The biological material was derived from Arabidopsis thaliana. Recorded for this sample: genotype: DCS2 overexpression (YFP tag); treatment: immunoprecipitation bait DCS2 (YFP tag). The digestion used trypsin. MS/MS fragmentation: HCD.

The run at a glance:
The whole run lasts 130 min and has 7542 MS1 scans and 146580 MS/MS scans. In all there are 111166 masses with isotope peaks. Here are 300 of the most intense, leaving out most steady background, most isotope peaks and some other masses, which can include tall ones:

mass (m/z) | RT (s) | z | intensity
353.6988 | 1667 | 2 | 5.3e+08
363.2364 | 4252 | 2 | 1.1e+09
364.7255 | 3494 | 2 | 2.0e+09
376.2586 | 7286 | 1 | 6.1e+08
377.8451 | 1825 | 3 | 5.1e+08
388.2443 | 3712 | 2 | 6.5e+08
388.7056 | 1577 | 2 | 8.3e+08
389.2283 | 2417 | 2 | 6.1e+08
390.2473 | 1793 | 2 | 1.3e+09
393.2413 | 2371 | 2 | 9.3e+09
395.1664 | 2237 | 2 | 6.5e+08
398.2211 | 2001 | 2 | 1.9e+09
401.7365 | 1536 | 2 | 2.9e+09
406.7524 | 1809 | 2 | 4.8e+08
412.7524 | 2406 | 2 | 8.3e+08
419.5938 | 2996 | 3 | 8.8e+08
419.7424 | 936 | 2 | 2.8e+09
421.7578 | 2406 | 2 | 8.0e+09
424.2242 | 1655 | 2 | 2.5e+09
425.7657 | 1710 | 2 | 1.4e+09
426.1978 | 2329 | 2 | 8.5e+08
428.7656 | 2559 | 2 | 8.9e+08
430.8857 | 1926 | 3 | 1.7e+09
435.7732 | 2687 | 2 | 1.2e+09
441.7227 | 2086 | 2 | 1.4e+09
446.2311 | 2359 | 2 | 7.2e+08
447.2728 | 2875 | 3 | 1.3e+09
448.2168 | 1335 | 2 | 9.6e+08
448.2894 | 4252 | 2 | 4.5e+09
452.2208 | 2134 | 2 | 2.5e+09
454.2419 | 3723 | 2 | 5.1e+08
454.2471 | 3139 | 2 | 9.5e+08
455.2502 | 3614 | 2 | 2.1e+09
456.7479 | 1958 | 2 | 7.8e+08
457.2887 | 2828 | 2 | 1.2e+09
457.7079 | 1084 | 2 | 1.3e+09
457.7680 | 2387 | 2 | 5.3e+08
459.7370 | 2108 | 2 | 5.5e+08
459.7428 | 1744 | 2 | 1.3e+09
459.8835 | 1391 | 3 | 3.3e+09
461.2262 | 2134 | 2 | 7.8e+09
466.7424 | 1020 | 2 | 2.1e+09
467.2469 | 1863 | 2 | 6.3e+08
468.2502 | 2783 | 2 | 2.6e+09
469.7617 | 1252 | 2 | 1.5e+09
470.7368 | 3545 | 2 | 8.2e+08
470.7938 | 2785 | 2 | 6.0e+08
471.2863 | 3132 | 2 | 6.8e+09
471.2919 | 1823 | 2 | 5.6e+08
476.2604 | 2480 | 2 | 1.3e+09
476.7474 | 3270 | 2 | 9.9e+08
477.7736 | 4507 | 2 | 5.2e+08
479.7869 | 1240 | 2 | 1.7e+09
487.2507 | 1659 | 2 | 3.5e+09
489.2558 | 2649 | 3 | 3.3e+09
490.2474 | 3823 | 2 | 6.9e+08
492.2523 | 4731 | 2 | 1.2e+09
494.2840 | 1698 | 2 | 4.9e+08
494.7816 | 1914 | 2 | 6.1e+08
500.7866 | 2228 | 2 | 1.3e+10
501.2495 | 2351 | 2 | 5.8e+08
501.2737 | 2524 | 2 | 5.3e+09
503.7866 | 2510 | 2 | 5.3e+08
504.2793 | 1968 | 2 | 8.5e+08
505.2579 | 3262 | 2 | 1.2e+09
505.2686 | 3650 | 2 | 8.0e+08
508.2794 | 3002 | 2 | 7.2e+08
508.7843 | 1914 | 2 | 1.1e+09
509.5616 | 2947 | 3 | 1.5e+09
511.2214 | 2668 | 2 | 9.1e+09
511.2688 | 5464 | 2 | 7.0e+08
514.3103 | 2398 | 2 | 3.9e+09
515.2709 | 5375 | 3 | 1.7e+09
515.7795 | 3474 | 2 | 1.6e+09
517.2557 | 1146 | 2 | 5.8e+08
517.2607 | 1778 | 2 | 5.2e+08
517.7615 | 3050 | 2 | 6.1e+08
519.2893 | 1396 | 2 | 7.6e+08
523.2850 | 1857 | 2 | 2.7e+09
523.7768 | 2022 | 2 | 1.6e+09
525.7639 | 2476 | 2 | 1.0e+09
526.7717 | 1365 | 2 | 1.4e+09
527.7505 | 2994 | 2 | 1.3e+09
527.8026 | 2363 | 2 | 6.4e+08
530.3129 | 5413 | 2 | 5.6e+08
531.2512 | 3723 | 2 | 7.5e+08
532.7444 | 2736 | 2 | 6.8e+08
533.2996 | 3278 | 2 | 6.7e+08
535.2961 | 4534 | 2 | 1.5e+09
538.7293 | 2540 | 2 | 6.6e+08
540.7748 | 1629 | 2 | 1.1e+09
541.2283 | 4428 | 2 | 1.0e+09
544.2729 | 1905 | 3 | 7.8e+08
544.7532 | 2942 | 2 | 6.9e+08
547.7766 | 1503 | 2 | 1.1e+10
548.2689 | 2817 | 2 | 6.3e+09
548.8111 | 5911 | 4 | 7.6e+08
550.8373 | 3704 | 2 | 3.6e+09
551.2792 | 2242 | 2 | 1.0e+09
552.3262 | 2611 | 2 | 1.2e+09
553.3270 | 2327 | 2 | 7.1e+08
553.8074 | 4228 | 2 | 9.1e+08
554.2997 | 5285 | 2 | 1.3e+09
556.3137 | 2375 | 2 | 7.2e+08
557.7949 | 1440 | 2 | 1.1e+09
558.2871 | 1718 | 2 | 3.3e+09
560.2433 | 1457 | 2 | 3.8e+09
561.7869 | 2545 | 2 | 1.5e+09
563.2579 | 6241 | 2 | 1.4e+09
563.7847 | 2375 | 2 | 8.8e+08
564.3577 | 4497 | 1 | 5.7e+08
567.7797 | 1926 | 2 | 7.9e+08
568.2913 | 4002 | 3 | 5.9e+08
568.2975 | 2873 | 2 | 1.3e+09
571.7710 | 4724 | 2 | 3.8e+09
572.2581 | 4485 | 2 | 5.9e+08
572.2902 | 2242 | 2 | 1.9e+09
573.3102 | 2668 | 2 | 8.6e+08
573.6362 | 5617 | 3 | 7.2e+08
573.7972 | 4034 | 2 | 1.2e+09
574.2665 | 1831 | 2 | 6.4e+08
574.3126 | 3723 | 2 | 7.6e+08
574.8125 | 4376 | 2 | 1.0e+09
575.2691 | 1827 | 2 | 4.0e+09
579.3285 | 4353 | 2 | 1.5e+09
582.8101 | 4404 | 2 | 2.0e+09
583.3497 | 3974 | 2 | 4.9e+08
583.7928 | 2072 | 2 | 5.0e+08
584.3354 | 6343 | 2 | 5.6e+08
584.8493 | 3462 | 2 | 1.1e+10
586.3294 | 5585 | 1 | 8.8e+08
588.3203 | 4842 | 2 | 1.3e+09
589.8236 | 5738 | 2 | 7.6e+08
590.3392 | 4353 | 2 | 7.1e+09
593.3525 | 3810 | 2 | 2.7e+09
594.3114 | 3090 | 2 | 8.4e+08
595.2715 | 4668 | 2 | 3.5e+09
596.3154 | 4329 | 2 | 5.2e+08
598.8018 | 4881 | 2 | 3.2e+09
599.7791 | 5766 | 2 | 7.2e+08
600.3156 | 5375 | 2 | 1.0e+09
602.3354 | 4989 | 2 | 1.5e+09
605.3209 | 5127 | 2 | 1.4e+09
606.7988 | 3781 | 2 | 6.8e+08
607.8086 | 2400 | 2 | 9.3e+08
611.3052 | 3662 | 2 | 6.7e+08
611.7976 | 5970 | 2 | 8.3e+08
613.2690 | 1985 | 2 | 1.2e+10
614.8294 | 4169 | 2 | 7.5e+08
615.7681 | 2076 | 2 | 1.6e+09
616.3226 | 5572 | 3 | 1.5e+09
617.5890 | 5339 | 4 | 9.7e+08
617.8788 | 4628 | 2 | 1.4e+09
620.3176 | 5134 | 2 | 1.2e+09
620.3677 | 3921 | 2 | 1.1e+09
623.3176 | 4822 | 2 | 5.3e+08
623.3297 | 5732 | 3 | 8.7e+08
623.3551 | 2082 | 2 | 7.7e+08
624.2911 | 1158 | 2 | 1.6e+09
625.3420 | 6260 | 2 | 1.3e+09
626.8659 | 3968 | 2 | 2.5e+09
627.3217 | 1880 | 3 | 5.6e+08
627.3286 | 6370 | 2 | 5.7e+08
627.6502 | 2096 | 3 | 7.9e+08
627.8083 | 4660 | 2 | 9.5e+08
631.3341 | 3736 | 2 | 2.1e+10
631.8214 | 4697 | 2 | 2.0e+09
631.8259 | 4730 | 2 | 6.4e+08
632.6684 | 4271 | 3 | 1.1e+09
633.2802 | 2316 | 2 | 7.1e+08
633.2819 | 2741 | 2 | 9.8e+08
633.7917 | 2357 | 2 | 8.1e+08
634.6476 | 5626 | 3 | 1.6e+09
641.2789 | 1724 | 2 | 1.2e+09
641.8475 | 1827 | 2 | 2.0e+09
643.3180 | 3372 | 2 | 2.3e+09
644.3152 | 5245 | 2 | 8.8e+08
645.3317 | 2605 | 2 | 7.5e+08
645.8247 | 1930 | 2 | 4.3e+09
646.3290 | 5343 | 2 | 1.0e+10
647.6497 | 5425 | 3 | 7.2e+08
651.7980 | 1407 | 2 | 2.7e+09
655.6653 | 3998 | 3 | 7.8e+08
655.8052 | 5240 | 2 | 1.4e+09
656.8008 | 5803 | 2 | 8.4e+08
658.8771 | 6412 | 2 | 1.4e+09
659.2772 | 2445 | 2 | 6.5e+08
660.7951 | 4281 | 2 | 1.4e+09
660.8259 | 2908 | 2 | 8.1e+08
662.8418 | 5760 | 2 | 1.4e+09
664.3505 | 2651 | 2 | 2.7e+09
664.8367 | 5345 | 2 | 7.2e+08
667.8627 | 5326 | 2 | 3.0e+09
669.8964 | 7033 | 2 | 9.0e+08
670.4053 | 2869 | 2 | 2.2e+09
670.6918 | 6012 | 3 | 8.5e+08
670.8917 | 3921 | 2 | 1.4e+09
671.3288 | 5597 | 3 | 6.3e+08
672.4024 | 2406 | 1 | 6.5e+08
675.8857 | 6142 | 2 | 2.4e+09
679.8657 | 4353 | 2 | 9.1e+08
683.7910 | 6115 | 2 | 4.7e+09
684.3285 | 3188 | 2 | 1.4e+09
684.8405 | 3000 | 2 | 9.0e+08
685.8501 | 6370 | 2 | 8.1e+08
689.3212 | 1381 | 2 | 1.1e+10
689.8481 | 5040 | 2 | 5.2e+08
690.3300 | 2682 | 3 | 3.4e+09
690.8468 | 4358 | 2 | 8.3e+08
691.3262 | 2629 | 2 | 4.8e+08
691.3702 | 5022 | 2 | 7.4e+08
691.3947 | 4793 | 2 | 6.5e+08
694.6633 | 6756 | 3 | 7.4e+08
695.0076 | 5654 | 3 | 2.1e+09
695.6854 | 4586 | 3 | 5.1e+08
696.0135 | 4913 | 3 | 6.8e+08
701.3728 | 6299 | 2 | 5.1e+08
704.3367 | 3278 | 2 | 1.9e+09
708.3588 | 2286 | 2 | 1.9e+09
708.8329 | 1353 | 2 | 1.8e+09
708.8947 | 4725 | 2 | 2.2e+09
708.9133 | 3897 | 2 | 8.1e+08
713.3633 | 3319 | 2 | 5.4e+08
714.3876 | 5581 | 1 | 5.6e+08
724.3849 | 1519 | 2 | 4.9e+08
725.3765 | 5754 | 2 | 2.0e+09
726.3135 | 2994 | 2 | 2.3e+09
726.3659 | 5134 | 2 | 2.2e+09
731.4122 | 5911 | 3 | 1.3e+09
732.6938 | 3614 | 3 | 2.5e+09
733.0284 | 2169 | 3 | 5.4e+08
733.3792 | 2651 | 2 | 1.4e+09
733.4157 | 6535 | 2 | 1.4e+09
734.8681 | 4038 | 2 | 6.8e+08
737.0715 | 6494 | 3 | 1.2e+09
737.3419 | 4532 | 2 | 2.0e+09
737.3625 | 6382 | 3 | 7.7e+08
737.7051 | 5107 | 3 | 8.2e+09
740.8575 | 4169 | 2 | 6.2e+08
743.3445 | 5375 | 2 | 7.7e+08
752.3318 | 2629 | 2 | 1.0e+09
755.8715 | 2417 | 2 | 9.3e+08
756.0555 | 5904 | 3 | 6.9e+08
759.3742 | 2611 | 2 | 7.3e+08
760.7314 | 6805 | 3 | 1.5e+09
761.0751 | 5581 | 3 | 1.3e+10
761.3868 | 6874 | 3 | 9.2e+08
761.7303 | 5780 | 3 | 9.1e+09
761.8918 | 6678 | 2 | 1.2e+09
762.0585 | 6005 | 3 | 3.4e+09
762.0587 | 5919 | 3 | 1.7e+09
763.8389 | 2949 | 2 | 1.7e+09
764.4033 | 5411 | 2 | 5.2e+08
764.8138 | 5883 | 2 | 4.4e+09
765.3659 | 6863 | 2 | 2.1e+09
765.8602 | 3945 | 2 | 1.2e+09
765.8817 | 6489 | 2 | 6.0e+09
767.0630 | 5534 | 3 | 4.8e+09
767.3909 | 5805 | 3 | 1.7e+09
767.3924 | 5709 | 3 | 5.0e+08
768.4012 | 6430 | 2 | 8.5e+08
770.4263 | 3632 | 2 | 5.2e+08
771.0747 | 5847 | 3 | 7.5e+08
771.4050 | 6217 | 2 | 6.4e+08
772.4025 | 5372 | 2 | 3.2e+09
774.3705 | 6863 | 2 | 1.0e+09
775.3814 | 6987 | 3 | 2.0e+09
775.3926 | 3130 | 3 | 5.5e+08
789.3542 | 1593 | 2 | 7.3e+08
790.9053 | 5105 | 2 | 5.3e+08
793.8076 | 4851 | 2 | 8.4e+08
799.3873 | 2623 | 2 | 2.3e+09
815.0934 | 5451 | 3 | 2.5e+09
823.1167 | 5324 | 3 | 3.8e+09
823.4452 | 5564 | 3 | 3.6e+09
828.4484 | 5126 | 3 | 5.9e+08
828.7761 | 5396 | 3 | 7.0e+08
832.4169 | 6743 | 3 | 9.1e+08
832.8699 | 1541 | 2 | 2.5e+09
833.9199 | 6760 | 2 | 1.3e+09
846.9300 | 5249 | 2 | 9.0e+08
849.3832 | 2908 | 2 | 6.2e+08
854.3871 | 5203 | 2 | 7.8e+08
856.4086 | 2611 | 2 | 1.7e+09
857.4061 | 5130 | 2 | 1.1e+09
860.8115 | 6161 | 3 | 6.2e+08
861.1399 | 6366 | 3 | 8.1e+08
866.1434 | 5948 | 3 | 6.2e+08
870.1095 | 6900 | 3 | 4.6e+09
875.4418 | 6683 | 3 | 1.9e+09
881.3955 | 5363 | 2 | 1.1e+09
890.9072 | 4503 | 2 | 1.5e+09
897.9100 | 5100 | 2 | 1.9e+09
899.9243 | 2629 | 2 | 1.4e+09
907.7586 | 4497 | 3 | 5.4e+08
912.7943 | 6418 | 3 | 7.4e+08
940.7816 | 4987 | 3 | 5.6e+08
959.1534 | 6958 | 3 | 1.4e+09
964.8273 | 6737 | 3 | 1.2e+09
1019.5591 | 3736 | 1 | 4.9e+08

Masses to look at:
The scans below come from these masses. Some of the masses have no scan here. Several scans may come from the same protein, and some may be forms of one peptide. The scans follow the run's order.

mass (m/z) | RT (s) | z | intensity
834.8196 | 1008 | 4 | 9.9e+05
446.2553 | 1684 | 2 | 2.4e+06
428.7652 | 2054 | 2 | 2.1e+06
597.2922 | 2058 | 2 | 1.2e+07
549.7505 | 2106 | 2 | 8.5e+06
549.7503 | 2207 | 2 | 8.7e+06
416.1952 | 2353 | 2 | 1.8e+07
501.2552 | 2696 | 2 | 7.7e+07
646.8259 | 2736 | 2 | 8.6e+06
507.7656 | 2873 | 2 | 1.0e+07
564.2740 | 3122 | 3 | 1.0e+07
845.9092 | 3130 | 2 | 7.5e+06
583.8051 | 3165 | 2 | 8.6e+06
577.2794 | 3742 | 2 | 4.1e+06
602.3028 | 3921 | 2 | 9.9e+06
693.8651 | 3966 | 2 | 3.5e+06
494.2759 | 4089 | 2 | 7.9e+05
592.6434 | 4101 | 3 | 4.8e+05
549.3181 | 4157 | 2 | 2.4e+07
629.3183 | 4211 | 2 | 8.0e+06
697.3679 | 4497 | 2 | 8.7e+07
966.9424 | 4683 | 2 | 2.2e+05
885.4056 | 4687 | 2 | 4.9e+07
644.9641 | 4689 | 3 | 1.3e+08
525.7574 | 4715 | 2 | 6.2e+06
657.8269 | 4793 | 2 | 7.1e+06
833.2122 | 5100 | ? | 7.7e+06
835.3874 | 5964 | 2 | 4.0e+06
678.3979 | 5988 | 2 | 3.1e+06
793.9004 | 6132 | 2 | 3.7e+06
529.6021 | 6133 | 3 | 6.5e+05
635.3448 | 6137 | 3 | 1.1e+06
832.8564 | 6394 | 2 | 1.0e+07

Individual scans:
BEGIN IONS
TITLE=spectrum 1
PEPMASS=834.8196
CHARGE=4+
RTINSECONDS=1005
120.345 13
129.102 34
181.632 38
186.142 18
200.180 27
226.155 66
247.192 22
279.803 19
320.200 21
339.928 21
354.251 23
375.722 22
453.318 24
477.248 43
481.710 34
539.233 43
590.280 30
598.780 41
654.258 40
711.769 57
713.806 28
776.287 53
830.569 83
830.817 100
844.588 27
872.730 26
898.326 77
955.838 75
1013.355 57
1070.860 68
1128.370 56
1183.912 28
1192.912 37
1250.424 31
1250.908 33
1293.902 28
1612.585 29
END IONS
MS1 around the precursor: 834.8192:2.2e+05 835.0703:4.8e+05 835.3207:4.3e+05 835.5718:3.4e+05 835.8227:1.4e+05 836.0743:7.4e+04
Plausible peptides:
1. KPKPGNQSDEDDDDEDEDDDDEEDERER [confident]
Ion assignments:
y(7)^2+ 481.710
y(8)^2+ 539.233
y(10)^2+ 654.258
y(11)^2+ 711.769
y(12)^2+ 776.287
y(14)^2+ 898.326
y(15)^2+ 955.838
y(16)^2+ 1013.355
y(17)^2+ 1070.860
y(18)^2+ 1128.370
y(19)^2+ 1192.912
y(20)^2+ 1250.424
y(21)^2+ 1293.902
b(2) 226.155
b(3) 354.251
b(7)^2+ 375.722
b(11)^2+ 598.780
b(13)^2+ 713.806
y(19)-H2O^2+ 1183.912
prec-NH3^4+ 830.569
prec-NH3^4+ isotope 830.817

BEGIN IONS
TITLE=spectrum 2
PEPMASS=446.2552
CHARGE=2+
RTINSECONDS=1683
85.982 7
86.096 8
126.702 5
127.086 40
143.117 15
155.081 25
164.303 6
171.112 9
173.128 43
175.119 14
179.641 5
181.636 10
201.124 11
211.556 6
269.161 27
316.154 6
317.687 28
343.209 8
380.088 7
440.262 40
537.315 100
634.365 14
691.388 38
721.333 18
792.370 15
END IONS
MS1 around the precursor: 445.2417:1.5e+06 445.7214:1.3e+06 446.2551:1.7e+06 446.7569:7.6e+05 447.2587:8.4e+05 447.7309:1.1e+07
Plausible peptides:
1. SLGPPPPAR [confident]
Ion assignments:
y(1) 175.119
y(3) 343.209
y(4) 440.262
y(5) 537.315
y(5)^2+ 269.161
y(6) 634.365
y(6)^2+ 317.687
y(7) 691.388
b(2) 201.124
a(2) 173.128
internal GP-CO 127.086
internal LG-CO 143.117
internal GP 155.081
internal LG 171.112
L/I immonium 86.096

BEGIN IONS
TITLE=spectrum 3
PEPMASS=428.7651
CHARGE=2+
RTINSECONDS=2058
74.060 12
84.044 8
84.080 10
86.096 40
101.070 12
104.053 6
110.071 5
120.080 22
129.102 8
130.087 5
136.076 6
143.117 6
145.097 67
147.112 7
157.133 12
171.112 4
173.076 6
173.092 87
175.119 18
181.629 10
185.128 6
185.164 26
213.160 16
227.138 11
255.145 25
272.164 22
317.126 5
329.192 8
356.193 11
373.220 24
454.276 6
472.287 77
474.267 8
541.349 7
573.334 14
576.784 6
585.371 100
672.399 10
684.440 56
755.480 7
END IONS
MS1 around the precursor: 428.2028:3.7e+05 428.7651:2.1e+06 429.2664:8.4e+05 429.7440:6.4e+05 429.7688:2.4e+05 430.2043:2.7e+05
Plausible peptides:
1. TAVLVTPR [confident]
Ion assignments:
y(1) 175.119
y(3) 373.220
y(4) 472.287
y(6) 684.440
y(7) 755.480
b(2) 173.092
b(3) 272.164
b(6) 585.371
y(2)-NH3 255.145
y(3)-NH3 356.193
y(4)-H2O 454.276
a(1) 74.060
a(2) 145.097
internal AV-CO 143.117
internal AV 171.112
internal VL-CO 185.164
internal VL 213.160
L/I immonium 86.096

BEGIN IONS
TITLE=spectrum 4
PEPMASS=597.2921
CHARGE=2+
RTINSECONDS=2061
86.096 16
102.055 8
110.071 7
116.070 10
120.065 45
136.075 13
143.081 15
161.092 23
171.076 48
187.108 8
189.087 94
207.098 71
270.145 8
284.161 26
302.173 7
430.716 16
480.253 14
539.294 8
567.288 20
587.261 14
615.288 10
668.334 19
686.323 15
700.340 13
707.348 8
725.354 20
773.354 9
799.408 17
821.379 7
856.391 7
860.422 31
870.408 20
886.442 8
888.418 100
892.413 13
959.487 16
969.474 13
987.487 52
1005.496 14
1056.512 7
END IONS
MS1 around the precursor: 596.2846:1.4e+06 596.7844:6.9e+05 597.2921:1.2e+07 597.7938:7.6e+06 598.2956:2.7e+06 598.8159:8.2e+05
Plausible peptides:
1. STLAGHTGYVST [confident]
Ion assignments:
y(1) 120.065
y(2) 207.098
y(8) 821.379
y(9) 892.413
y(10) 1005.496
b(2) 189.087
b(3) 302.173
b(6) 567.288
b(7) 668.334
b(8) 725.354
b(9) 888.418
b(10) 987.487
y(1)-H2O 102.055
b(2)-H2O 171.076
b(3)-H2O 284.161
b(8)-H2O 707.348
b(9)-H2O 870.408
b(10)-H2O 969.474
b(11)-H2O 1056.512
a(2) 161.092
a(6) 539.294
a(9) 860.422
a(10) 959.487
internal VS 187.108
L/I immonium 86.096
H immonium 110.071
Y immonium 136.075

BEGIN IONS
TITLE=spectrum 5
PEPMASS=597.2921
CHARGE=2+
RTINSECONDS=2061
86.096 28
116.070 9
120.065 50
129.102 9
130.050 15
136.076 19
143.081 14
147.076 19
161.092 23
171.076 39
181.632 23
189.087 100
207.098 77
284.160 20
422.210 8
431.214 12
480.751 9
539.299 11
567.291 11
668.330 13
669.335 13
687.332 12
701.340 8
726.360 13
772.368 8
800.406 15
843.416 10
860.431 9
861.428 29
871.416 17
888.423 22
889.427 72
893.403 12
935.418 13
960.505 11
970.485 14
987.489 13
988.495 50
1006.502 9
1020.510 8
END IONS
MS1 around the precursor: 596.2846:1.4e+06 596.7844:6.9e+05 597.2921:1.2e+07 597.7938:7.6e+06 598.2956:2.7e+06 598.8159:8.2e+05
The same precursor as scan 4 and at about the same time. Recurring here: scan 4's b(2), b(6), b(7), b(9), b(10), y(1) and y(2).
Plausible peptides:
1. STLAGHTGYVST [confident]
Ion assignments:
y(1) 120.065
y(2) 207.098
b(2) 189.087
b(6) 567.291
b(7) 668.330
b(9) 888.423
b(10) 987.489
b(2)-H2O 171.076
b(3)-H2O 284.160
a(2) 161.092
a(9) 860.431
L/I immonium 86.096
Y immonium 136.076

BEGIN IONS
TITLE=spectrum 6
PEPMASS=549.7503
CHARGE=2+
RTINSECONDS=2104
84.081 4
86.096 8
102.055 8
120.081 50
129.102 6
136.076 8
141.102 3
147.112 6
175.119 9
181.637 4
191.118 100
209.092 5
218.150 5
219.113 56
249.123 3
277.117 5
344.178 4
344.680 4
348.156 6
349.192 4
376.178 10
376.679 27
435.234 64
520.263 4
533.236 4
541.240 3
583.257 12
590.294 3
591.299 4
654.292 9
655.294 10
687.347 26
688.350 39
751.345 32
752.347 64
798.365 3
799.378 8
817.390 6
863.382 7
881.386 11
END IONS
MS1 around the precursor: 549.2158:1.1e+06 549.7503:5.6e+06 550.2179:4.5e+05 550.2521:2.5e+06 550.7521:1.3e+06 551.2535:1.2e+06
Plausible peptides:
1. AFEPASM[+15.9949]MAK [fairly confident]
2. AFEPASMM[+15.9949]AK [doubtful]
Same sequence; the site is what is uncertain.
Ion assignments (best match):
y(1) 147.112
y(2) 218.150
y(3) 349.192
y(5) 583.257
y(6) 654.292
y(7) 751.345
y(7)^2+ 376.178
b(2) 219.113
b(3) 348.156
y(1)-H2O 129.102
y(6)-CH4SO 590.294
y(7)-CH4SO 687.347
y(7)-CH4SO^2+ 344.178
a(2) 191.118
prec-NH3^2+ 541.240
internal FE-CO 249.123
internal FE 277.117
K-NH3 immonium 84.081
E immonium 102.055
F immonium 120.081

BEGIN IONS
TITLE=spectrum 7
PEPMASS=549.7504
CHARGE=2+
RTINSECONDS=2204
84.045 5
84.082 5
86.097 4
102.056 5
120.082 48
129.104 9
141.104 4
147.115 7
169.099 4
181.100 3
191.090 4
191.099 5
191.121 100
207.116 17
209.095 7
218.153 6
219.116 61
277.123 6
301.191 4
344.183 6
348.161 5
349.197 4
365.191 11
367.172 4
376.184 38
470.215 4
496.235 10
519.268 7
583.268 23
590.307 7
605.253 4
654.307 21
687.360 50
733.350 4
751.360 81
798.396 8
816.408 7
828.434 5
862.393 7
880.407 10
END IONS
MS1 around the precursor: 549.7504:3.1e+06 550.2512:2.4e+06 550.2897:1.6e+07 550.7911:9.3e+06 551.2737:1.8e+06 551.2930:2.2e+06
Same precursor as scan 6, but 2 min later. A modification may sit on another residue here, which would move the fragments between the two sites. Shared peaks include scan 6's b(2), b(3), y(1), y(2), y(5), y(6), y(7) and y(7)^2+.
Plausible peptides:
1. AFEPASMM[+15.9949]AK [tentative]
2. AFEPASM[+15.9949]MAK [tentative]
Same sequence; the site is what is uncertain.
Ion assignments (best match):
y(1) 147.115
y(2) 218.153
y(3) 365.191
y(4) 496.235
y(5) 583.268
y(6) 654.307
y(7) 751.360
y(7)^2+ 376.184
y(8) 880.407
b(2) 219.116
b(3) 348.161
y(1)-H2O 129.104
y(3)-CH4SO 301.191
y(5)-CH4SO 519.268
y(6)-CH4SO 590.307
y(7)-CH4SO 687.360
y(7)-H2O 733.350
y(7)-CH4SO^2+ 344.183
y(8)-CH4SO 816.408
y(8)-H2O 862.393
a(2) 191.121
internal PA-CO 141.104
internal PA 169.099
internal FE 277.123
internal PASMM[+15.9949]A 605.253
E-H2O immonium 84.045
K-NH3 immonium 84.082
E immonium 102.056
F immonium 120.082

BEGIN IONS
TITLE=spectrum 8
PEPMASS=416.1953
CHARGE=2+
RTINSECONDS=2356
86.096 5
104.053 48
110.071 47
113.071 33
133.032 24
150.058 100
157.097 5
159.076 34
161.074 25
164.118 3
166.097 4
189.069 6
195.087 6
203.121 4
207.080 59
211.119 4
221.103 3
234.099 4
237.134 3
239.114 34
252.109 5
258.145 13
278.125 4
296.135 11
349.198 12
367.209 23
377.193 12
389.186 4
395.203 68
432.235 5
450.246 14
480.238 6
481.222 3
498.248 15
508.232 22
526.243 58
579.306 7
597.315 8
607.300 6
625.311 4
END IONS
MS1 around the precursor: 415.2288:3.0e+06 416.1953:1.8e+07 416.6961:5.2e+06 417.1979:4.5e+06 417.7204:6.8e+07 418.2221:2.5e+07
Plausible peptides:
1. HTGVMVGM [confident]
Ion assignments:
y(1) 150.058
y(2) 207.080
b(2) 239.114
b(3) 296.135
b(4) 395.203
b(5) 526.243
b(6) 625.311
y(2)-H2O 189.069
b(2)-H2O 221.103
b(3)-H2O 278.125
b(4)-H2O 377.193
b(5)-H2O 508.232
b(6)-H2O 607.300
a(2) 211.119
a(4) 367.209
a(5) 498.248
a(6) 597.315
internal GV 157.097
internal TG 159.076
internal TGV 258.145
internal TGVM 389.186
M immonium 104.053
H immonium 110.071

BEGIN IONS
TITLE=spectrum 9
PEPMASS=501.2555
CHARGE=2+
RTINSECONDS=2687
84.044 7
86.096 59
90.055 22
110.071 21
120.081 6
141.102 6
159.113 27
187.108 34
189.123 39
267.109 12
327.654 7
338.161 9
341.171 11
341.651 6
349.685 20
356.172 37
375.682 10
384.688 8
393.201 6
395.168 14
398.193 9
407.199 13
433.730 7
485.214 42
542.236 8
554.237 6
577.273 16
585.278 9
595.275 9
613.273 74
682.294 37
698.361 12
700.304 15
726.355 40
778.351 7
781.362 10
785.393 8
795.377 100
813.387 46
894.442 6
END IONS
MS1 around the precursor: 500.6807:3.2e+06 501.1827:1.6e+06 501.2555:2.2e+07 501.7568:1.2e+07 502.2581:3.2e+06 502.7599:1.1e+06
Plausible peptides:
1. AFHEQLSVA [confident]
Ion assignments:
y(1) 90.055
y(2) 189.123
b(3) 356.172
b(4) 485.214
b(5) 613.273
b(6) 726.355
b(7) 813.387
b(7)^2+ 407.199
b(3)-H2O 338.161
b(7)-H2O 795.377
b(7)-H2O^2+ 398.193
b(8)-H2O 894.442
a(5) 585.278
a(6) 698.361
a(7) 785.393
internal SV-CO 159.113
internal SV 187.108
internal HE 267.109
internal HEQ 395.168
internal FHEQ 542.236
E-H2O immonium 84.044
L/I immonium 86.096
H immonium 110.071
F immonium 120.081

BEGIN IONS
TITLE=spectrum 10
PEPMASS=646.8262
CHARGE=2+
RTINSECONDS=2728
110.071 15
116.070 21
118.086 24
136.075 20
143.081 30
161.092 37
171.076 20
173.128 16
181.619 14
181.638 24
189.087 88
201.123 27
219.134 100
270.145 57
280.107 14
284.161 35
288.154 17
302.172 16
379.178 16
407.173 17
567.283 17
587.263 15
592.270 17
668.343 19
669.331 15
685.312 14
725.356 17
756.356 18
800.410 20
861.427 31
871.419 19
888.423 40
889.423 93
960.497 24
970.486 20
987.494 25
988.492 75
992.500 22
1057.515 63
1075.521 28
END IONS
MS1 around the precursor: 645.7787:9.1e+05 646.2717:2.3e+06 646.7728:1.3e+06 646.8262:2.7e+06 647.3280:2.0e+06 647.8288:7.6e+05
Compared with scan 4, this peptide measures about 99.07 Da heavier. The peaks in common include that scan's b(2), b(3), b(6), b(7), b(8), b(9) and b(10). Shifted by that mass: scan 4's y(1) to 219.134 (y(2) here).
Plausible peptides:
1. STLAGHTGYVSTV [confident]
Ion assignments:
y(1) 118.086
y(2) 219.134
b(2) 189.087
b(3) 302.172
b(6) 567.283
b(7) 668.343
b(8) 725.356
b(9) 888.423
b(10) 987.494
y(2)-H2O 201.123
y(3)-H2O 288.154
b(2)-H2O 171.076
b(3)-H2O 284.161
a(2) 161.092
H immonium 110.071
Y immonium 136.075

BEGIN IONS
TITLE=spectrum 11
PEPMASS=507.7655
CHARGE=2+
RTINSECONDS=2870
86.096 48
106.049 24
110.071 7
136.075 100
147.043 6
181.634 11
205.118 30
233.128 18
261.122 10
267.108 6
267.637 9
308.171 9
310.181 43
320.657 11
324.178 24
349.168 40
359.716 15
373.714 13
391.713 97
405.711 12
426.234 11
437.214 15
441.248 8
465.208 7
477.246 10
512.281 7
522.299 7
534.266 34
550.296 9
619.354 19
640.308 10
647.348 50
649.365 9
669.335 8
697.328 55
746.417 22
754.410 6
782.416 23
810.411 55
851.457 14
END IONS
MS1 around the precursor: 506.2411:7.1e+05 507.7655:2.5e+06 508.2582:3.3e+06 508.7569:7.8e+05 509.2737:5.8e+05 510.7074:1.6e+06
Plausible peptides:
1. YPIEHGIVS [confident]
Ion assignments:
y(1) 106.049
y(2) 205.118
y(5) 512.281
y(7) 754.410
y(8) 851.457
y(8)^2+ 426.234
b(2) 261.122
b(5) 640.308
b(5)^2+ 320.657
b(6) 697.328
b(6)^2+ 349.168
b(7) 810.411
b(7)^2+ 405.711
a(2) 233.128
a(6) 669.335
a(7) 782.416
internal EH 267.108
internal HGI 308.171
internal IEHG 437.214
internal PIEH 477.246
internal PIEHG 534.266
internal PIEHGI 647.348
L/I immonium 86.096
H immonium 110.071
Y immonium 136.075

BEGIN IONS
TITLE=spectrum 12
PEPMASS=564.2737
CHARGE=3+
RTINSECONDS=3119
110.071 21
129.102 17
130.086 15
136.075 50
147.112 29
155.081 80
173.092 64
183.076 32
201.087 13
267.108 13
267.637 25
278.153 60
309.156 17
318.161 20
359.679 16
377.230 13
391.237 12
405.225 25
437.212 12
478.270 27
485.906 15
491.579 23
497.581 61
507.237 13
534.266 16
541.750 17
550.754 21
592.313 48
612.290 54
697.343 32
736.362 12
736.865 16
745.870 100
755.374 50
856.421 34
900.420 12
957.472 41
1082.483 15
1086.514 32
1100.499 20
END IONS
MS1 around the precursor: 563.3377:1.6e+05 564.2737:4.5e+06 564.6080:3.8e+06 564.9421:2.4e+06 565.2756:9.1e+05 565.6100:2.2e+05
Plausible peptides:
1. EAPGIHETTYNSIMK [confident]
Ion assignments:
y(1) 147.112
y(2) 278.153
y(3) 391.237
y(4) 478.270
y(5) 592.313
y(6) 755.374
y(7) 856.421
y(8) 957.472
y(9) 1086.514
y(10)^2+ 612.290
y(12)^2+ 697.343
y(13)^2+ 745.870
y(13)^3+ 497.581
b(2) 201.087
y(1)-H2O 129.102
y(1)-NH3 130.086
y(13)-H2O^2+ 736.865
b(2)-H2O 183.076
a(2) 173.092
internal PG 155.081
internal HE 267.108
internal PGIH 405.225
internal GIHE 437.212
internal PGIHE 534.266
H immonium 110.071
Y immonium 136.075

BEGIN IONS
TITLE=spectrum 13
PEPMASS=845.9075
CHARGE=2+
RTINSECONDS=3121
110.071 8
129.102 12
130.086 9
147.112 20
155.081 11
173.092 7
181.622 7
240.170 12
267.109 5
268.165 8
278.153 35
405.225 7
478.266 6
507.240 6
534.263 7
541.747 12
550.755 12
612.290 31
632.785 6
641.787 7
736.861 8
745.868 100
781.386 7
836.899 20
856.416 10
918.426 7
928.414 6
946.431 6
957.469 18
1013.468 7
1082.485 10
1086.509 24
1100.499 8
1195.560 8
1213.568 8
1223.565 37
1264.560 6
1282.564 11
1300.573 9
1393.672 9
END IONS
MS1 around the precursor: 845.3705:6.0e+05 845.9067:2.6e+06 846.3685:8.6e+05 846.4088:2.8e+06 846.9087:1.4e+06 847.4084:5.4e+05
Same neutral mass as scan 12, in a different charge state and at about the same time. The peaks in common include scan 12's y(1), y(2), y(4), y(7), y(8), y(9), y(10)^2+ and y(13)^2+.
Plausible peptides:
1. EAPGIHETTYNSIMK [confident]
Ion assignments:
y(1) 147.112
y(2) 278.153
y(4) 478.266
y(7) 856.416
y(8) 957.469
y(9) 1086.509
y(10) 1223.565
y(10)^2+ 612.290
y(12) 1393.672
y(13)^2+ 745.868
y(14)^2+ 781.386
b(12) 1300.573
y(1)-H2O 129.102
y(1)-NH3 130.086
y(13)-H2O^2+ 736.861
b(9)-H2O 918.426
b(12)-H2O 1282.564
b(12)-H2O^2+ 641.787
a(2) 173.092
prec-H2O^2+ 836.899
internal PG 155.081
internal HE 267.109
internal PGI 268.165
internal PGIH 405.225
internal PGIHE 534.263
H immonium 110.071

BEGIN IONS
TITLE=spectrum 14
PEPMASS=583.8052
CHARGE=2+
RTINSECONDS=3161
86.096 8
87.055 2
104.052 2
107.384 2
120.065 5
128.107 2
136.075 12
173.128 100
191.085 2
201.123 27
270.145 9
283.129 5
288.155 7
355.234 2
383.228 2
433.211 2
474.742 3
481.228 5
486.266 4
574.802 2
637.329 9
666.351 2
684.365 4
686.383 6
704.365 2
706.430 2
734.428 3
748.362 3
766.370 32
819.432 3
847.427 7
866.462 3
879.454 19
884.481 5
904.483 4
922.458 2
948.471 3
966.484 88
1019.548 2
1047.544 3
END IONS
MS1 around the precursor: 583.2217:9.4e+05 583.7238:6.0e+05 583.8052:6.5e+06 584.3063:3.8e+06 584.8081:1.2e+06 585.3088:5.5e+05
Plausible peptides:
1. SLSIERPTYT [confident]
Ion assignments:
y(1) 120.065
y(2) 283.129
y(4) 481.228
y(5) 637.329
y(6) 766.370
y(7) 879.454
y(8) 966.484
b(2) 201.123
b(3) 288.155
b(6) 686.383
b(8) 884.481
b(9) 1047.544
y(6)-H2O 748.362
y(8)-H2O 948.471
y(8)-H2O^2+ 474.742
b(3)-H2O 270.145
b(4)-H2O 383.228
a(2) 173.128
a(9) 1019.548
prec-H2O^2+ 574.802
internal SIER 486.266
L/I immonium 86.096
Y immonium 136.075

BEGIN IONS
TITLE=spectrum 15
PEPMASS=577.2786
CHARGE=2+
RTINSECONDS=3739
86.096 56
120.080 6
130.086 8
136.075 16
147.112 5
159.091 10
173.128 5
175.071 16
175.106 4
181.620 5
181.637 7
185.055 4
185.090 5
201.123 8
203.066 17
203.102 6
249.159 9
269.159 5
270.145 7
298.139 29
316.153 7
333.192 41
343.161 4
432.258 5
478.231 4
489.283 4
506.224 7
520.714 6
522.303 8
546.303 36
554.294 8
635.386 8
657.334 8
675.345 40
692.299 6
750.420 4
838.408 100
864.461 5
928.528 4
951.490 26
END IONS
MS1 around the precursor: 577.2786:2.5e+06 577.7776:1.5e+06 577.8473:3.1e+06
Plausible peptides:
1. DSIYEGGVWK [confident]
Ion assignments:
y(1) 147.112
y(2) 333.192
y(3) 432.258
y(4) 489.283
y(5) 546.303
y(6) 675.345
y(7) 838.408
y(8) 951.490
b(2) 203.066
b(3) 316.153
y(1)-NH3 130.086
y(6)-H2O 657.334
b(2)-H2O 185.055
b(3)-H2O 298.139
a(2) 175.071
internal SI-CO 173.128
internal SI 201.123
internal EGGV 343.161
L/I immonium 86.096
Y immonium 136.075
W immonium 159.091

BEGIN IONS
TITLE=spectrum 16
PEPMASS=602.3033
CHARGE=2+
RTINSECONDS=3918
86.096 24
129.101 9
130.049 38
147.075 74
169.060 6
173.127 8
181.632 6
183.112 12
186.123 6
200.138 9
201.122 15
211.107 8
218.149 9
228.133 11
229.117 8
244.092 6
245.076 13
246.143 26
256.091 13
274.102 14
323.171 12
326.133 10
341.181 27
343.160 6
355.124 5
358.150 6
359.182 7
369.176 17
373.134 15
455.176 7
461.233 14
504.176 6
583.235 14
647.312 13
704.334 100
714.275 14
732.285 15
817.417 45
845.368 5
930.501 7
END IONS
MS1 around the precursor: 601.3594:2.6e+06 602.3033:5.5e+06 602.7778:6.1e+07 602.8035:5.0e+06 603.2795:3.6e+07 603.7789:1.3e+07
Plausible peptides:
1. EGSLLGWNEAK [confident]
Ion assignments:
y(2) 218.149
y(4) 461.233
y(5) 647.312
y(6) 704.334
y(7) 817.417
y(8) 930.501
b(3) 274.102
y(1)-H2O 129.101
y(2)-H2O 200.138
y(2)-NH3 201.122
b(2)-H2O 169.060
b(3)-H2O 256.091
b(4)-H2O 369.176
internal NE 244.092
internal GWN 358.150
L/I immonium 86.096

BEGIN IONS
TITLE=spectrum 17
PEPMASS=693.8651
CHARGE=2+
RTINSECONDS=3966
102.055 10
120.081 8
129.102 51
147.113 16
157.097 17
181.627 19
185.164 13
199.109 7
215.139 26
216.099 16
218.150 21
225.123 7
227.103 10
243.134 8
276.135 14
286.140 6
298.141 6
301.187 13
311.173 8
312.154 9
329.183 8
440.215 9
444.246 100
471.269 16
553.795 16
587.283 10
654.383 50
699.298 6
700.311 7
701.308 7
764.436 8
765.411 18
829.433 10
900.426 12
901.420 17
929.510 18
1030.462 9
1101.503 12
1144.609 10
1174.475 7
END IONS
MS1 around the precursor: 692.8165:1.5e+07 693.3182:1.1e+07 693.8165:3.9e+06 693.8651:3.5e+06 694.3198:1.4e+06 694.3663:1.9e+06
Plausible peptides:
1. ELSQFQPIPEAK [confident]
Ion assignments:
y(1) 147.113
y(2) 218.150
y(4) 444.246
y(6) 654.383
y(8) 929.510
y(10) 1144.609
b(2) 243.134
y(1)-H2O 129.102
y(3)-H2O 329.183
y(7)-H2O 764.436
y(7)-NH3 765.411
b(2)-H2O 225.123
b(3)-H2O 312.154
b(4)-H2O 440.215
b(5)-H2O 587.283
a(1) 102.055
a(2) 215.139
internal PE-CO 199.109
internal SQ 216.099
internal PE 227.103
internal QF 276.135
internal PEA 298.141
F immonium 120.081

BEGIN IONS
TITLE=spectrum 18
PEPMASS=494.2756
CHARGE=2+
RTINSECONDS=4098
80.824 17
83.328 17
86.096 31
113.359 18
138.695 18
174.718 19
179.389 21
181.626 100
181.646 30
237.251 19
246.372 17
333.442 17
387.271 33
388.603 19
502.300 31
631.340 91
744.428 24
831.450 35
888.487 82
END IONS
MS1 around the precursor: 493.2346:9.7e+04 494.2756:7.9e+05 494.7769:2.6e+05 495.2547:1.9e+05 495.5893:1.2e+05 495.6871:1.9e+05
Plausible peptides:
1. VGSLEDVLR [confident]
Ion assignments:
y(3) 387.271
y(4) 502.300
y(5) 631.340
y(6) 744.428
y(7) 831.450
y(8) 888.487
L/I immonium 86.096

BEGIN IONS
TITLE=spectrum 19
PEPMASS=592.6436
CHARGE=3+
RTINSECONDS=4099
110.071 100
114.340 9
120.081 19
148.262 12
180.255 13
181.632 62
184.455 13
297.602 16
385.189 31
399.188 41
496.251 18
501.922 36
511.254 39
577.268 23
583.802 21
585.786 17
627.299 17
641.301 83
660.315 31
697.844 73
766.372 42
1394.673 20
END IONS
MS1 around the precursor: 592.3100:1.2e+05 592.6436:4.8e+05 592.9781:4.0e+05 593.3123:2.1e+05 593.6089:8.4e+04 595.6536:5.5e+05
Plausible peptides:
1. GRPGYEHLNEQLHIL [fairly confident]
Ion assignments:
b(6) 660.315
b(7)^2+ 399.188
b(10)^2+ 577.268
b(11)^2+ 641.301
b(12) 1394.673
b(12)^2+ 697.844
b(13)^2+ 766.372
H immonium 110.071

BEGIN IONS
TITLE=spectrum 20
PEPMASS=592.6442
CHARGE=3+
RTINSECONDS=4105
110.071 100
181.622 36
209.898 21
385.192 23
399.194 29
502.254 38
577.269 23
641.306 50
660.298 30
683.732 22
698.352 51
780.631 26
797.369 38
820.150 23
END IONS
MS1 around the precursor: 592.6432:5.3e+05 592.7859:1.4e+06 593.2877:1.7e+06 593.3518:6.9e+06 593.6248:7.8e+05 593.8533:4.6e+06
Same precursor as scan 19 and at about the same time. Shared peaks include that scan's b(7)^2+, b(10)^2+ and b(11)^2+.
Plausible peptides:
1. GRPGYEHLNEQLHIL [leaning]
Ion assignments:
b(6) 660.298
b(7) 797.369
b(7)^2+ 399.194
b(10)^2+ 577.269
b(11)^2+ 641.306
H immonium 110.071

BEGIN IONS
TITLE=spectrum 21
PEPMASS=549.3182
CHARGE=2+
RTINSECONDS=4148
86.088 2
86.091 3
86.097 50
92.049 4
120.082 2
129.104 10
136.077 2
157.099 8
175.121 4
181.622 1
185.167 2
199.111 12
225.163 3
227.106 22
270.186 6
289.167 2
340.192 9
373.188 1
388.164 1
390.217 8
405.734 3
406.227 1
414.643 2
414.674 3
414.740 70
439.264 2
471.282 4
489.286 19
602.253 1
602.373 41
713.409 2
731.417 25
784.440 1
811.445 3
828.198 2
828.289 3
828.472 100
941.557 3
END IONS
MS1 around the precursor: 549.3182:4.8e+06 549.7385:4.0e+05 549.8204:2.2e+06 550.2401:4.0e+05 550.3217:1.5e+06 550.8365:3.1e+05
Plausible peptides:
1. GVIPEIVTNR [confident]
Ion assignments:
y(1) 175.121
y(2) 289.167
y(3) 390.217
y(4) 489.286
y(5) 602.373
y(6) 731.417
y(7) 828.472
y(7)^2+ 414.740
y(8) 941.557
y(8)^2+ 471.282
b(2) 157.099
b(3) 270.186
y(3)-NH3 373.188
y(6)-H2O 713.409
y(7)-NH3 811.445
y(7)-H2O^2+ 405.734
y(7)-NH3^2+ 406.227
a(2) 129.104
internal PE-CO 199.111
internal PE 227.106
internal IPE 340.192
internal VIPE 439.264
L/I immonium 86.097

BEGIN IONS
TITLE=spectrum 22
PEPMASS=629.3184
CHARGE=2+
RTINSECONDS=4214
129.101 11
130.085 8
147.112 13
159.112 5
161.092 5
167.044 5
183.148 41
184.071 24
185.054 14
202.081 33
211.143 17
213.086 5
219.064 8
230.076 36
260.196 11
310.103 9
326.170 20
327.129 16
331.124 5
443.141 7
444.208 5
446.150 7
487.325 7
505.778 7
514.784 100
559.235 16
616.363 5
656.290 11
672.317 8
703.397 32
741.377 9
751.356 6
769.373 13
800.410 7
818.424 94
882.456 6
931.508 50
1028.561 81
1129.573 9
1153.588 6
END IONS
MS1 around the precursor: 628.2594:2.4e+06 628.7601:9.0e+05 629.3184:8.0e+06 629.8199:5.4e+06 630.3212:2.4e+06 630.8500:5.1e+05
Plausible peptides:
1. NDPLDSENLLK [confident]
Ion assignments:
y(1) 147.112
y(2) 260.196
y(4) 487.325
y(5) 616.363
y(6) 703.397
y(7) 818.424
y(8) 931.508
y(9) 1028.561
y(9)^2+ 514.784
b(2) 230.076
b(3) 327.129
y(1)-H2O 129.101
y(1)-NH3 130.085
y(7)-H2O 800.410
y(9)-H2O^2+ 505.778
b(3)-NH3 310.103
a(2) 202.081
internal PL-CO 183.148
internal PL 211.143
internal DP 213.086
internal DPL 326.170
internal SEN 331.124
internal SENL 444.208
internal DSEN 446.150
internal PLDSEN 656.290

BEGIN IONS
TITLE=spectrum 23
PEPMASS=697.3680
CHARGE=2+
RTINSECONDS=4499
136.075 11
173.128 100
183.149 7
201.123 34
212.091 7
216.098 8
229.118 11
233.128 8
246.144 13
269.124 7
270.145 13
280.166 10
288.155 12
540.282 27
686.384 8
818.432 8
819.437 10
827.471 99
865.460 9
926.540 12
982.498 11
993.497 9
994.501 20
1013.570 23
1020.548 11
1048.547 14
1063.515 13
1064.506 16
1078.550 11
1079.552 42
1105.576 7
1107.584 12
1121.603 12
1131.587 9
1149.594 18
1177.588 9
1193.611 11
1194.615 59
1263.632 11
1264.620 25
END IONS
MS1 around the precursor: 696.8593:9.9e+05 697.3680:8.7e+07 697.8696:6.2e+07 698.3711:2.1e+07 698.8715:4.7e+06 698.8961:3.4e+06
Relative to scan 14, the neutral mass is about 227.13 Da heavier. The peaks in common include scan 14's b(2), b(3) and b(6). Moved by the same mass: that scan's y(6) to 993.497 (y(8) here), y(8) to 1193.611 (y(10) here).
Plausible peptides:
1. SLSIERPTYTNL [fairly confident]
Ion assignments:
y(2) 246.144
y(8) 993.497
y(10) 1193.611
b(2) 201.123
b(3) 288.155
b(6) 686.384
y(2)-NH3 229.118
b(3)-H2O 270.145
a(2) 173.128
Y immonium 136.075

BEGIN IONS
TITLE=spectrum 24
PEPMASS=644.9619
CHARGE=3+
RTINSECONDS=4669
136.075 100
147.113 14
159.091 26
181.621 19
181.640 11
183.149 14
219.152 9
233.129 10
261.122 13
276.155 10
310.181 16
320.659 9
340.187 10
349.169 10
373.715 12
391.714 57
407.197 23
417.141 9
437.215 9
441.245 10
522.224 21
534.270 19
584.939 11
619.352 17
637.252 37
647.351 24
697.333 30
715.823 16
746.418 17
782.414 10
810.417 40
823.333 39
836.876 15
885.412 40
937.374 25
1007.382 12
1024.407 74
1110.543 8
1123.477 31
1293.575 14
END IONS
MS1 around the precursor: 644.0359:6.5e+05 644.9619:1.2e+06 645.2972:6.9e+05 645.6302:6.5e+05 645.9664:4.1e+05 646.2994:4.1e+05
Compared with scan 11, the neutral mass is about 918.35 Da heavier. Shared peaks include that scan's b(2), b(5)^2+, b(6), b(6)^2+ and b(7). Moved by the same mass, divided by the ion's charge: that scan's y(1) to 1024.407 (y(8) here), y(2) to 1123.477 (y(9) here), y(8)^2+ to 885.412 (y(15)^2+ here).
Plausible peptides:
1. YPIEHGIVSNWDDMEK [confident]
Ion assignments:
y(1) 147.113
y(2) 276.155
y(3) 407.197
y(4) 522.224
y(5) 637.252
y(6) 823.333
y(7) 937.374
y(8) 1024.407
y(9) 1123.477
y(11) 1293.575
y(12)^2+ 715.823
y(15)^2+ 885.412
b(2) 261.122
b(5)^2+ 320.659
b(6) 697.333
b(6)^2+ 349.169
b(7) 810.417
y(8)-NH3 1007.382
a(2) 233.129
internal PIE 340.187
internal WDD 417.141
internal IEHG 437.215
internal PIEHG 534.270
internal PIEHGI 647.351
Y immonium 136.075
W immonium 159.091

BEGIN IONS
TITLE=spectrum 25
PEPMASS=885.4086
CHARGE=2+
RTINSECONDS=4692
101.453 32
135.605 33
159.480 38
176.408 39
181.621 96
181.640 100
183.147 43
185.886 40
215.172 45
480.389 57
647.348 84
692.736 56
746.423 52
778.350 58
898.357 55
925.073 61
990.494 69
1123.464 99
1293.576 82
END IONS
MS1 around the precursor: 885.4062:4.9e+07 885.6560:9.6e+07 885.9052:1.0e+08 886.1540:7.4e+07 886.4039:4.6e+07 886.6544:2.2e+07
Compared with scan 24, this peptide measures about 163.06 Da lighter. The two peak together, so the shorter may have broken off the longer in the ion source. Recurring here: that scan's y(9) and y(11). Moved by the same mass: that scan's b(7) to 647.348 (b(6) here).
Plausible peptides:
1. PIEHGIVSNWDDMEK [tentative]
Ion assignments:
y(9) 1123.464
y(11) 1293.576
b(6) 647.348
b(7) 746.423
a(2) 183.147

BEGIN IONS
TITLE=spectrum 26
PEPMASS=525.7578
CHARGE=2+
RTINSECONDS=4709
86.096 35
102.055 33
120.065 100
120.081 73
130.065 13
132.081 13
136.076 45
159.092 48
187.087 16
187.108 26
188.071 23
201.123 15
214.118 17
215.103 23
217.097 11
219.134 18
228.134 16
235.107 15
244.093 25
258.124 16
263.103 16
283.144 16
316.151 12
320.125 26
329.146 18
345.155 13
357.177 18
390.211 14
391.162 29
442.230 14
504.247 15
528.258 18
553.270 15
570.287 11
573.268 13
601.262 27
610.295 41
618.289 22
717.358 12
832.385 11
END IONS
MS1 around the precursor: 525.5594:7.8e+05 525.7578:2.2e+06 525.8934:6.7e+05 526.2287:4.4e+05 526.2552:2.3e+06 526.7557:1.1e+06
Plausible peptides:
1. FDGALNVDVT [confident]
Ion assignments:
y(1) 120.065
y(2) 219.134
b(2) 263.103
b(3) 320.125
b(4) 391.162
b(5) 504.247
b(6) 618.289
b(7) 717.358
b(8) 832.385
y(1)-H2O 102.055
y(2)-H2O 201.123
y(3)-H2O 316.151
b(6)-NH3 601.262
a(2) 235.107
internal VD-CO 187.108
internal NV 214.118
internal VD 215.103
internal LN 228.134
internal DGA 244.093
internal NVD 329.146
internal DGAL 357.177
internal LNVD 442.230
L/I immonium 86.096
F immonium 120.081

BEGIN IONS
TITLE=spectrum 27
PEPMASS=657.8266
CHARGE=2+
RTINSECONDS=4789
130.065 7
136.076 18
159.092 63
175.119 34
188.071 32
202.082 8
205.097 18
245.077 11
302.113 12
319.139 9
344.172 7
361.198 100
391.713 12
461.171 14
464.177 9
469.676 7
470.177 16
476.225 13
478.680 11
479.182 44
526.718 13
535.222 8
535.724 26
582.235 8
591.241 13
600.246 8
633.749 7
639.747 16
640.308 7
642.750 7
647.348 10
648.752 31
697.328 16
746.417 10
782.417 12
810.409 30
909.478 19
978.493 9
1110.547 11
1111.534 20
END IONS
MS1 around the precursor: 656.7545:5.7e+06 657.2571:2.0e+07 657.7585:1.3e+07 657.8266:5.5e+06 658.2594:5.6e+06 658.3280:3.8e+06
Compared with scan 11, this peptide measures about 300.12 Da heavier. Recurring here: scan 11's b(5), b(6) and b(7).
Plausible peptides:
1. YPIEHGIVSNW [confident]
Ion assignments:
y(1) 205.097
y(2) 319.139
b(5) 640.308
b(6) 697.328
b(7) 810.409
b(8) 909.478
b(10) 1110.547
y(2)-NH3 302.113
b(9)-H2O 978.493
a(7) 782.417
internal PIEHGI 647.348
Y immonium 136.076
W immonium 159.092

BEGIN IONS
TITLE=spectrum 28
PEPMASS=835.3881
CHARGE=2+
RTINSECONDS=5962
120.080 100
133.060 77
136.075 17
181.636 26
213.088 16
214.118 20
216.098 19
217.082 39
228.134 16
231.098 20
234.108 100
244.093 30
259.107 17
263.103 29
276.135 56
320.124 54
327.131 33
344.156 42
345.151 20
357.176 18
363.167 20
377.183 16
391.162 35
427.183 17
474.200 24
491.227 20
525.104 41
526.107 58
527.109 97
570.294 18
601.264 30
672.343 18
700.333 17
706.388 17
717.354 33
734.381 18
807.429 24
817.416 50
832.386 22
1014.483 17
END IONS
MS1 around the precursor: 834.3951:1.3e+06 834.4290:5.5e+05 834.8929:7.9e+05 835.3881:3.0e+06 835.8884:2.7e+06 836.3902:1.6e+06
Relative to scan 26, this peptide measures about 619.26 Da heavier. Recurring here: scan 26's b(2), b(3), b(4), b(7) and b(8).
Plausible peptides:
1. FDGALNVDVTEFQTN [confident]
Ion assignments:
y(1) 133.060
y(2) 234.108
b(2) 263.103
b(3) 320.124
b(4) 391.162
b(7) 717.354
b(8) 832.386
y(2)-H2O 216.098
y(2)-NH3 217.082
y(3)-H2O 344.156
y(4)-H2O 491.227
b(6)-NH3 601.264
b(7)-NH3 700.333
b(10)-H2O 1014.483
a(4) 363.167
internal TE-H2O 213.088
internal NV 214.118
internal LN 228.134
internal TE 231.098
internal DGA 244.093
internal FQ 276.135
internal DGAL 357.176
internal FQT 377.183
F immonium 120.080

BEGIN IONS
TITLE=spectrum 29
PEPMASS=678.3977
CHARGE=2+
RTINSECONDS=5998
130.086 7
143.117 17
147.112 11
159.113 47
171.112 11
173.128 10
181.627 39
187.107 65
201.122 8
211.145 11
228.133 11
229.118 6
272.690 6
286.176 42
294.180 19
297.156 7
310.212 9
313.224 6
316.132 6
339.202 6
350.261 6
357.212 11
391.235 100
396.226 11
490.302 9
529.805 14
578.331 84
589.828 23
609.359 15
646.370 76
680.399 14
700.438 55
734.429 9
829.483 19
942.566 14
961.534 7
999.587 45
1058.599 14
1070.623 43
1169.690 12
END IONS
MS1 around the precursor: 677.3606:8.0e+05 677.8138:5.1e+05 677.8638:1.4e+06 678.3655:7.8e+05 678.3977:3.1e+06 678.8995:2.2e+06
Plausible peptides:
1. SVVAGIEPLVPFK [confident]
Ion assignments:
y(1) 147.112
y(2) 294.180
y(3) 391.235
y(4) 490.302
y(6) 700.438
y(7) 829.483
y(8) 942.566
y(9) 999.587
y(10) 1070.623
y(11) 1169.690
b(2) 187.107
b(3) 286.176
b(4) 357.212
y(1)-NH3 130.086
b(4)-H2O 339.202
b(5)-H2O 396.226
a(2) 159.113
internal VA-CO 143.117
internal VA 171.112
internal PL 211.145
internal VAG 228.133
internal PLV 310.212

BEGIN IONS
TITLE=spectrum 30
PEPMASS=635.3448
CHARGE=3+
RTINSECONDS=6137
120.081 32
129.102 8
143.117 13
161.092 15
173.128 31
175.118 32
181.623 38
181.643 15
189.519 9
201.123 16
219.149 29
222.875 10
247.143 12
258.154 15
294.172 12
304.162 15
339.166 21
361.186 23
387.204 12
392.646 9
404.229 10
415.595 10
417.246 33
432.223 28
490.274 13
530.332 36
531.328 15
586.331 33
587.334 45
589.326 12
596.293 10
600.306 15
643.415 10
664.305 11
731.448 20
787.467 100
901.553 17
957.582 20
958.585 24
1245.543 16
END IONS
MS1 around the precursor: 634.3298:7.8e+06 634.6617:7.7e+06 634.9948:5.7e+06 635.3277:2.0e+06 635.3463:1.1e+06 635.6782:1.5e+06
Plausible peptides:
1. VFNAVGGGTGSGLGSLLLER [confident]
Ion assignments:
y(1) 175.118
y(2) 304.162
y(3) 417.246
y(4) 530.332
y(5) 643.415
y(7) 787.467
y(9) 957.582
b(2) 247.143
b(3) 361.186
b(4) 432.223
a(2) 219.149
a(4) 404.229
internal SL-CO 173.128
internal SL 201.123
F immonium 120.081
y(9) isotope 958.585

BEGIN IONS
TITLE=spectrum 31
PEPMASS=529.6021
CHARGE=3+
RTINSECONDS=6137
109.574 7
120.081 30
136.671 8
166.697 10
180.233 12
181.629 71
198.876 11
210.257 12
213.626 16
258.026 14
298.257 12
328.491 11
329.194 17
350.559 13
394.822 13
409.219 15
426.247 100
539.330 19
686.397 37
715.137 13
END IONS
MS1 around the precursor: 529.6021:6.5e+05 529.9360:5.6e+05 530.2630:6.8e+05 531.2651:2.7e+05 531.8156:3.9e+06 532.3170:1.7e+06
Plausible peptides:
1. NSGWEDVIFIPPGR [fairly confident]
Ion assignments:
y(3) 329.194
y(4) 426.247
y(4)^2+ 213.626
y(5) 539.330
y(6) 686.397
y(4)-NH3 409.219
F immonium 120.081

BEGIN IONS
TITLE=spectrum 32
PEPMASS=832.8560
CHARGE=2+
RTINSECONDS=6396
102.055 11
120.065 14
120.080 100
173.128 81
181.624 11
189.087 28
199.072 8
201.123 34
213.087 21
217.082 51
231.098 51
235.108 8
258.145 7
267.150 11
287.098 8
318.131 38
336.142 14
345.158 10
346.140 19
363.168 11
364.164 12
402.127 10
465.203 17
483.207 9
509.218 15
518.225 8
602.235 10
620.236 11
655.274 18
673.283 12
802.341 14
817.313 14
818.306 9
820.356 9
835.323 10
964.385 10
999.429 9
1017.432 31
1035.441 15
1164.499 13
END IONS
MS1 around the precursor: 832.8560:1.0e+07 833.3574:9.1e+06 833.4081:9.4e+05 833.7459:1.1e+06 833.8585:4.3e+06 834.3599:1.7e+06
Plausible peptides:
1. TVGGGDDAFNTFFSET [confident]
Ion assignments:
y(1) 120.065
y(3) 336.142
y(4) 483.207
b(2) 201.123
b(3) 258.145
b(7) 602.235
b(8) 673.283
b(9) 820.356
b(11) 1035.441
y(1)-H2O 102.055
y(2)-H2O 231.098
y(3)-H2O 318.131
y(4)-H2O 465.203
b(8)-H2O 655.274
b(9)-H2O 802.341
b(11)-H2O 1017.432
b(12)-H2O 1164.499
a(2) 173.128
internal SE-CO 189.087
internal SE-H2O 199.072
internal SE 217.082
internal FS 235.108
internal GGGD 287.098
internal FNT-H2O 345.158
internal FNT 363.168
F immonium 120.080

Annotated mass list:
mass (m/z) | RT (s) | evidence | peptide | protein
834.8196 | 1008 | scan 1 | KPKPGNQSDEDDDDEDEDDDDEEDERER | PAM68
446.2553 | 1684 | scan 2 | SLGPPPPAR | TOM20-2
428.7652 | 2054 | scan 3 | TAVLVTPR | B'KAPPA
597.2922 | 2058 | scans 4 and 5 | STLAGHTGYVST | RACK1A
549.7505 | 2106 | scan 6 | AFEPASM[+15.9949]MAK (site uncertain) | TUBA2 (or a close relative)
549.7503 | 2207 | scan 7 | AFEPASMM[+15.9949]AK (site uncertain) | TUBA2 (or a close relative)
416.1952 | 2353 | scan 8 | HTGVMVGM | ACT7 (or a close relative)
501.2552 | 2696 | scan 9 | AFHEQLSVA | TUBA2 (or a close relative)
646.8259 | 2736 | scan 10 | STLAGHTGYVSTV | RACK1A
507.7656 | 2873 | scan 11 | YPIEHGIVS | ACT7 (or a close relative)
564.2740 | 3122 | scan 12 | EAPGIHETTYNSIMK | ACT7
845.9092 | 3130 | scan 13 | EAPGIHETTYNSIMK | ACT7
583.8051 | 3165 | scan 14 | SLSIERPTYT | TUBA2
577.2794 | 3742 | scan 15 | DSIYEGGVWK | UBC5
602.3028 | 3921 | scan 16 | EGSLLGWNEAK | PAM68
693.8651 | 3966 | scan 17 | ELSQFQPIPEAK | TOM20-2
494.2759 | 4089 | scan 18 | VGSLEDVLR | TIC22
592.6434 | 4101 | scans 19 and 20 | GRPGYEHLNEQLHIL | At2g38610
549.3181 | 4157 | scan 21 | GVIPEIVTNR | PAM68
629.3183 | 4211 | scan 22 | NDPLDSENLLK | TOM20-2
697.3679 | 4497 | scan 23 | SLSIERPTYTNL | TUBA2
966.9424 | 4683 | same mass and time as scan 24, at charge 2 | YPIEHGIVSNWDDMEK | ACT7 (or a close relative)
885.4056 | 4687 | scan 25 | PIEHGIVSNWDDMEK (uncertain) | ACT7 (or a close relative), if the peptide is right
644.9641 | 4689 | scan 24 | YPIEHGIVSNWDDMEK | ACT7 (or a close relative)
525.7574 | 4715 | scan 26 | FDGALNVDVT | TUBA2 (or a close relative)
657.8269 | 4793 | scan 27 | YPIEHGIVSNW | ACT7 (or a close relative)
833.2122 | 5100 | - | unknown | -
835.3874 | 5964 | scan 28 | FDGALNVDVTEFQTN | TUBA2 (or a close relative)
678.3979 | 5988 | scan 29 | SVVAGIEPLVPFK | B'KAPPA
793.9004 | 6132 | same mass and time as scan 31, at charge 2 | NSGWEDVIFIPPGR | TIC22
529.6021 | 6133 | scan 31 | NSGWEDVIFIPPGR | TIC22
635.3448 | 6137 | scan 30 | VFNAVGGGTGSGLGSLLLER | TUBA2 (or a close relative)
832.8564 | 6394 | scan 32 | TVGGGDDAFNTFFSET | TUBA2 (or a close relative)

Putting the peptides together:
- Scans 1, 16 and 21: 3 peptides of Protein PAM68, chloroplastic (PAM68, O49668). These scans cover residues 82-119 and 187-197 of its 214 residues.
- Scans 2, 17 and 22: 3 peptides of Mitochondrial import receptor subunit TOM20-2 (TOM20-2, P82873). These scans cover residues 27-37, 44-55 and 202-210 of its 210 residues.
- Scans 3 and 29: 2 peptides of Serine/threonine protein phosphatase 2A 57 kDa regulatory subunit B' kappa isoform (B'KAPPA, Q93YV6). These scans cover residues 62-74 and 487-494 of its 500 residues.
- Scans 4, 5 and 10: 2 peptides of Small ribosomal subunit protein RACK1z (RACK1A, O24456). These scans cover residues 188-200 of its 327 residues.
- Scans 6, 7, 9, 14, 23, 26, 28, 30 and 32: 8 peptides of Tubulin alpha-2 chain (TUBA2, B9DGT7). These scans cover residues 41-56, 137-156, 216-227, 244-258, 281-289 and 295-304 of its 450 residues. 6 of the peptides could also come from a close relative.
- Scans 8, 11, 12, 13, 24 and 27: 5 peptides of Actin-7 (ACT7, P53492). These scans cover residues 42-49, 71-86 and 272-286 of its 377 residues. 4 of the peptides could also come from a close relative. Scan 25 may belong here too.
- Scans 18 and 31: 2 peptides of Protein TIC 22, chloroplastic (TIC22, Q9SZB2). These scans cover residues 227-235 and 243-256 of its 268 residues.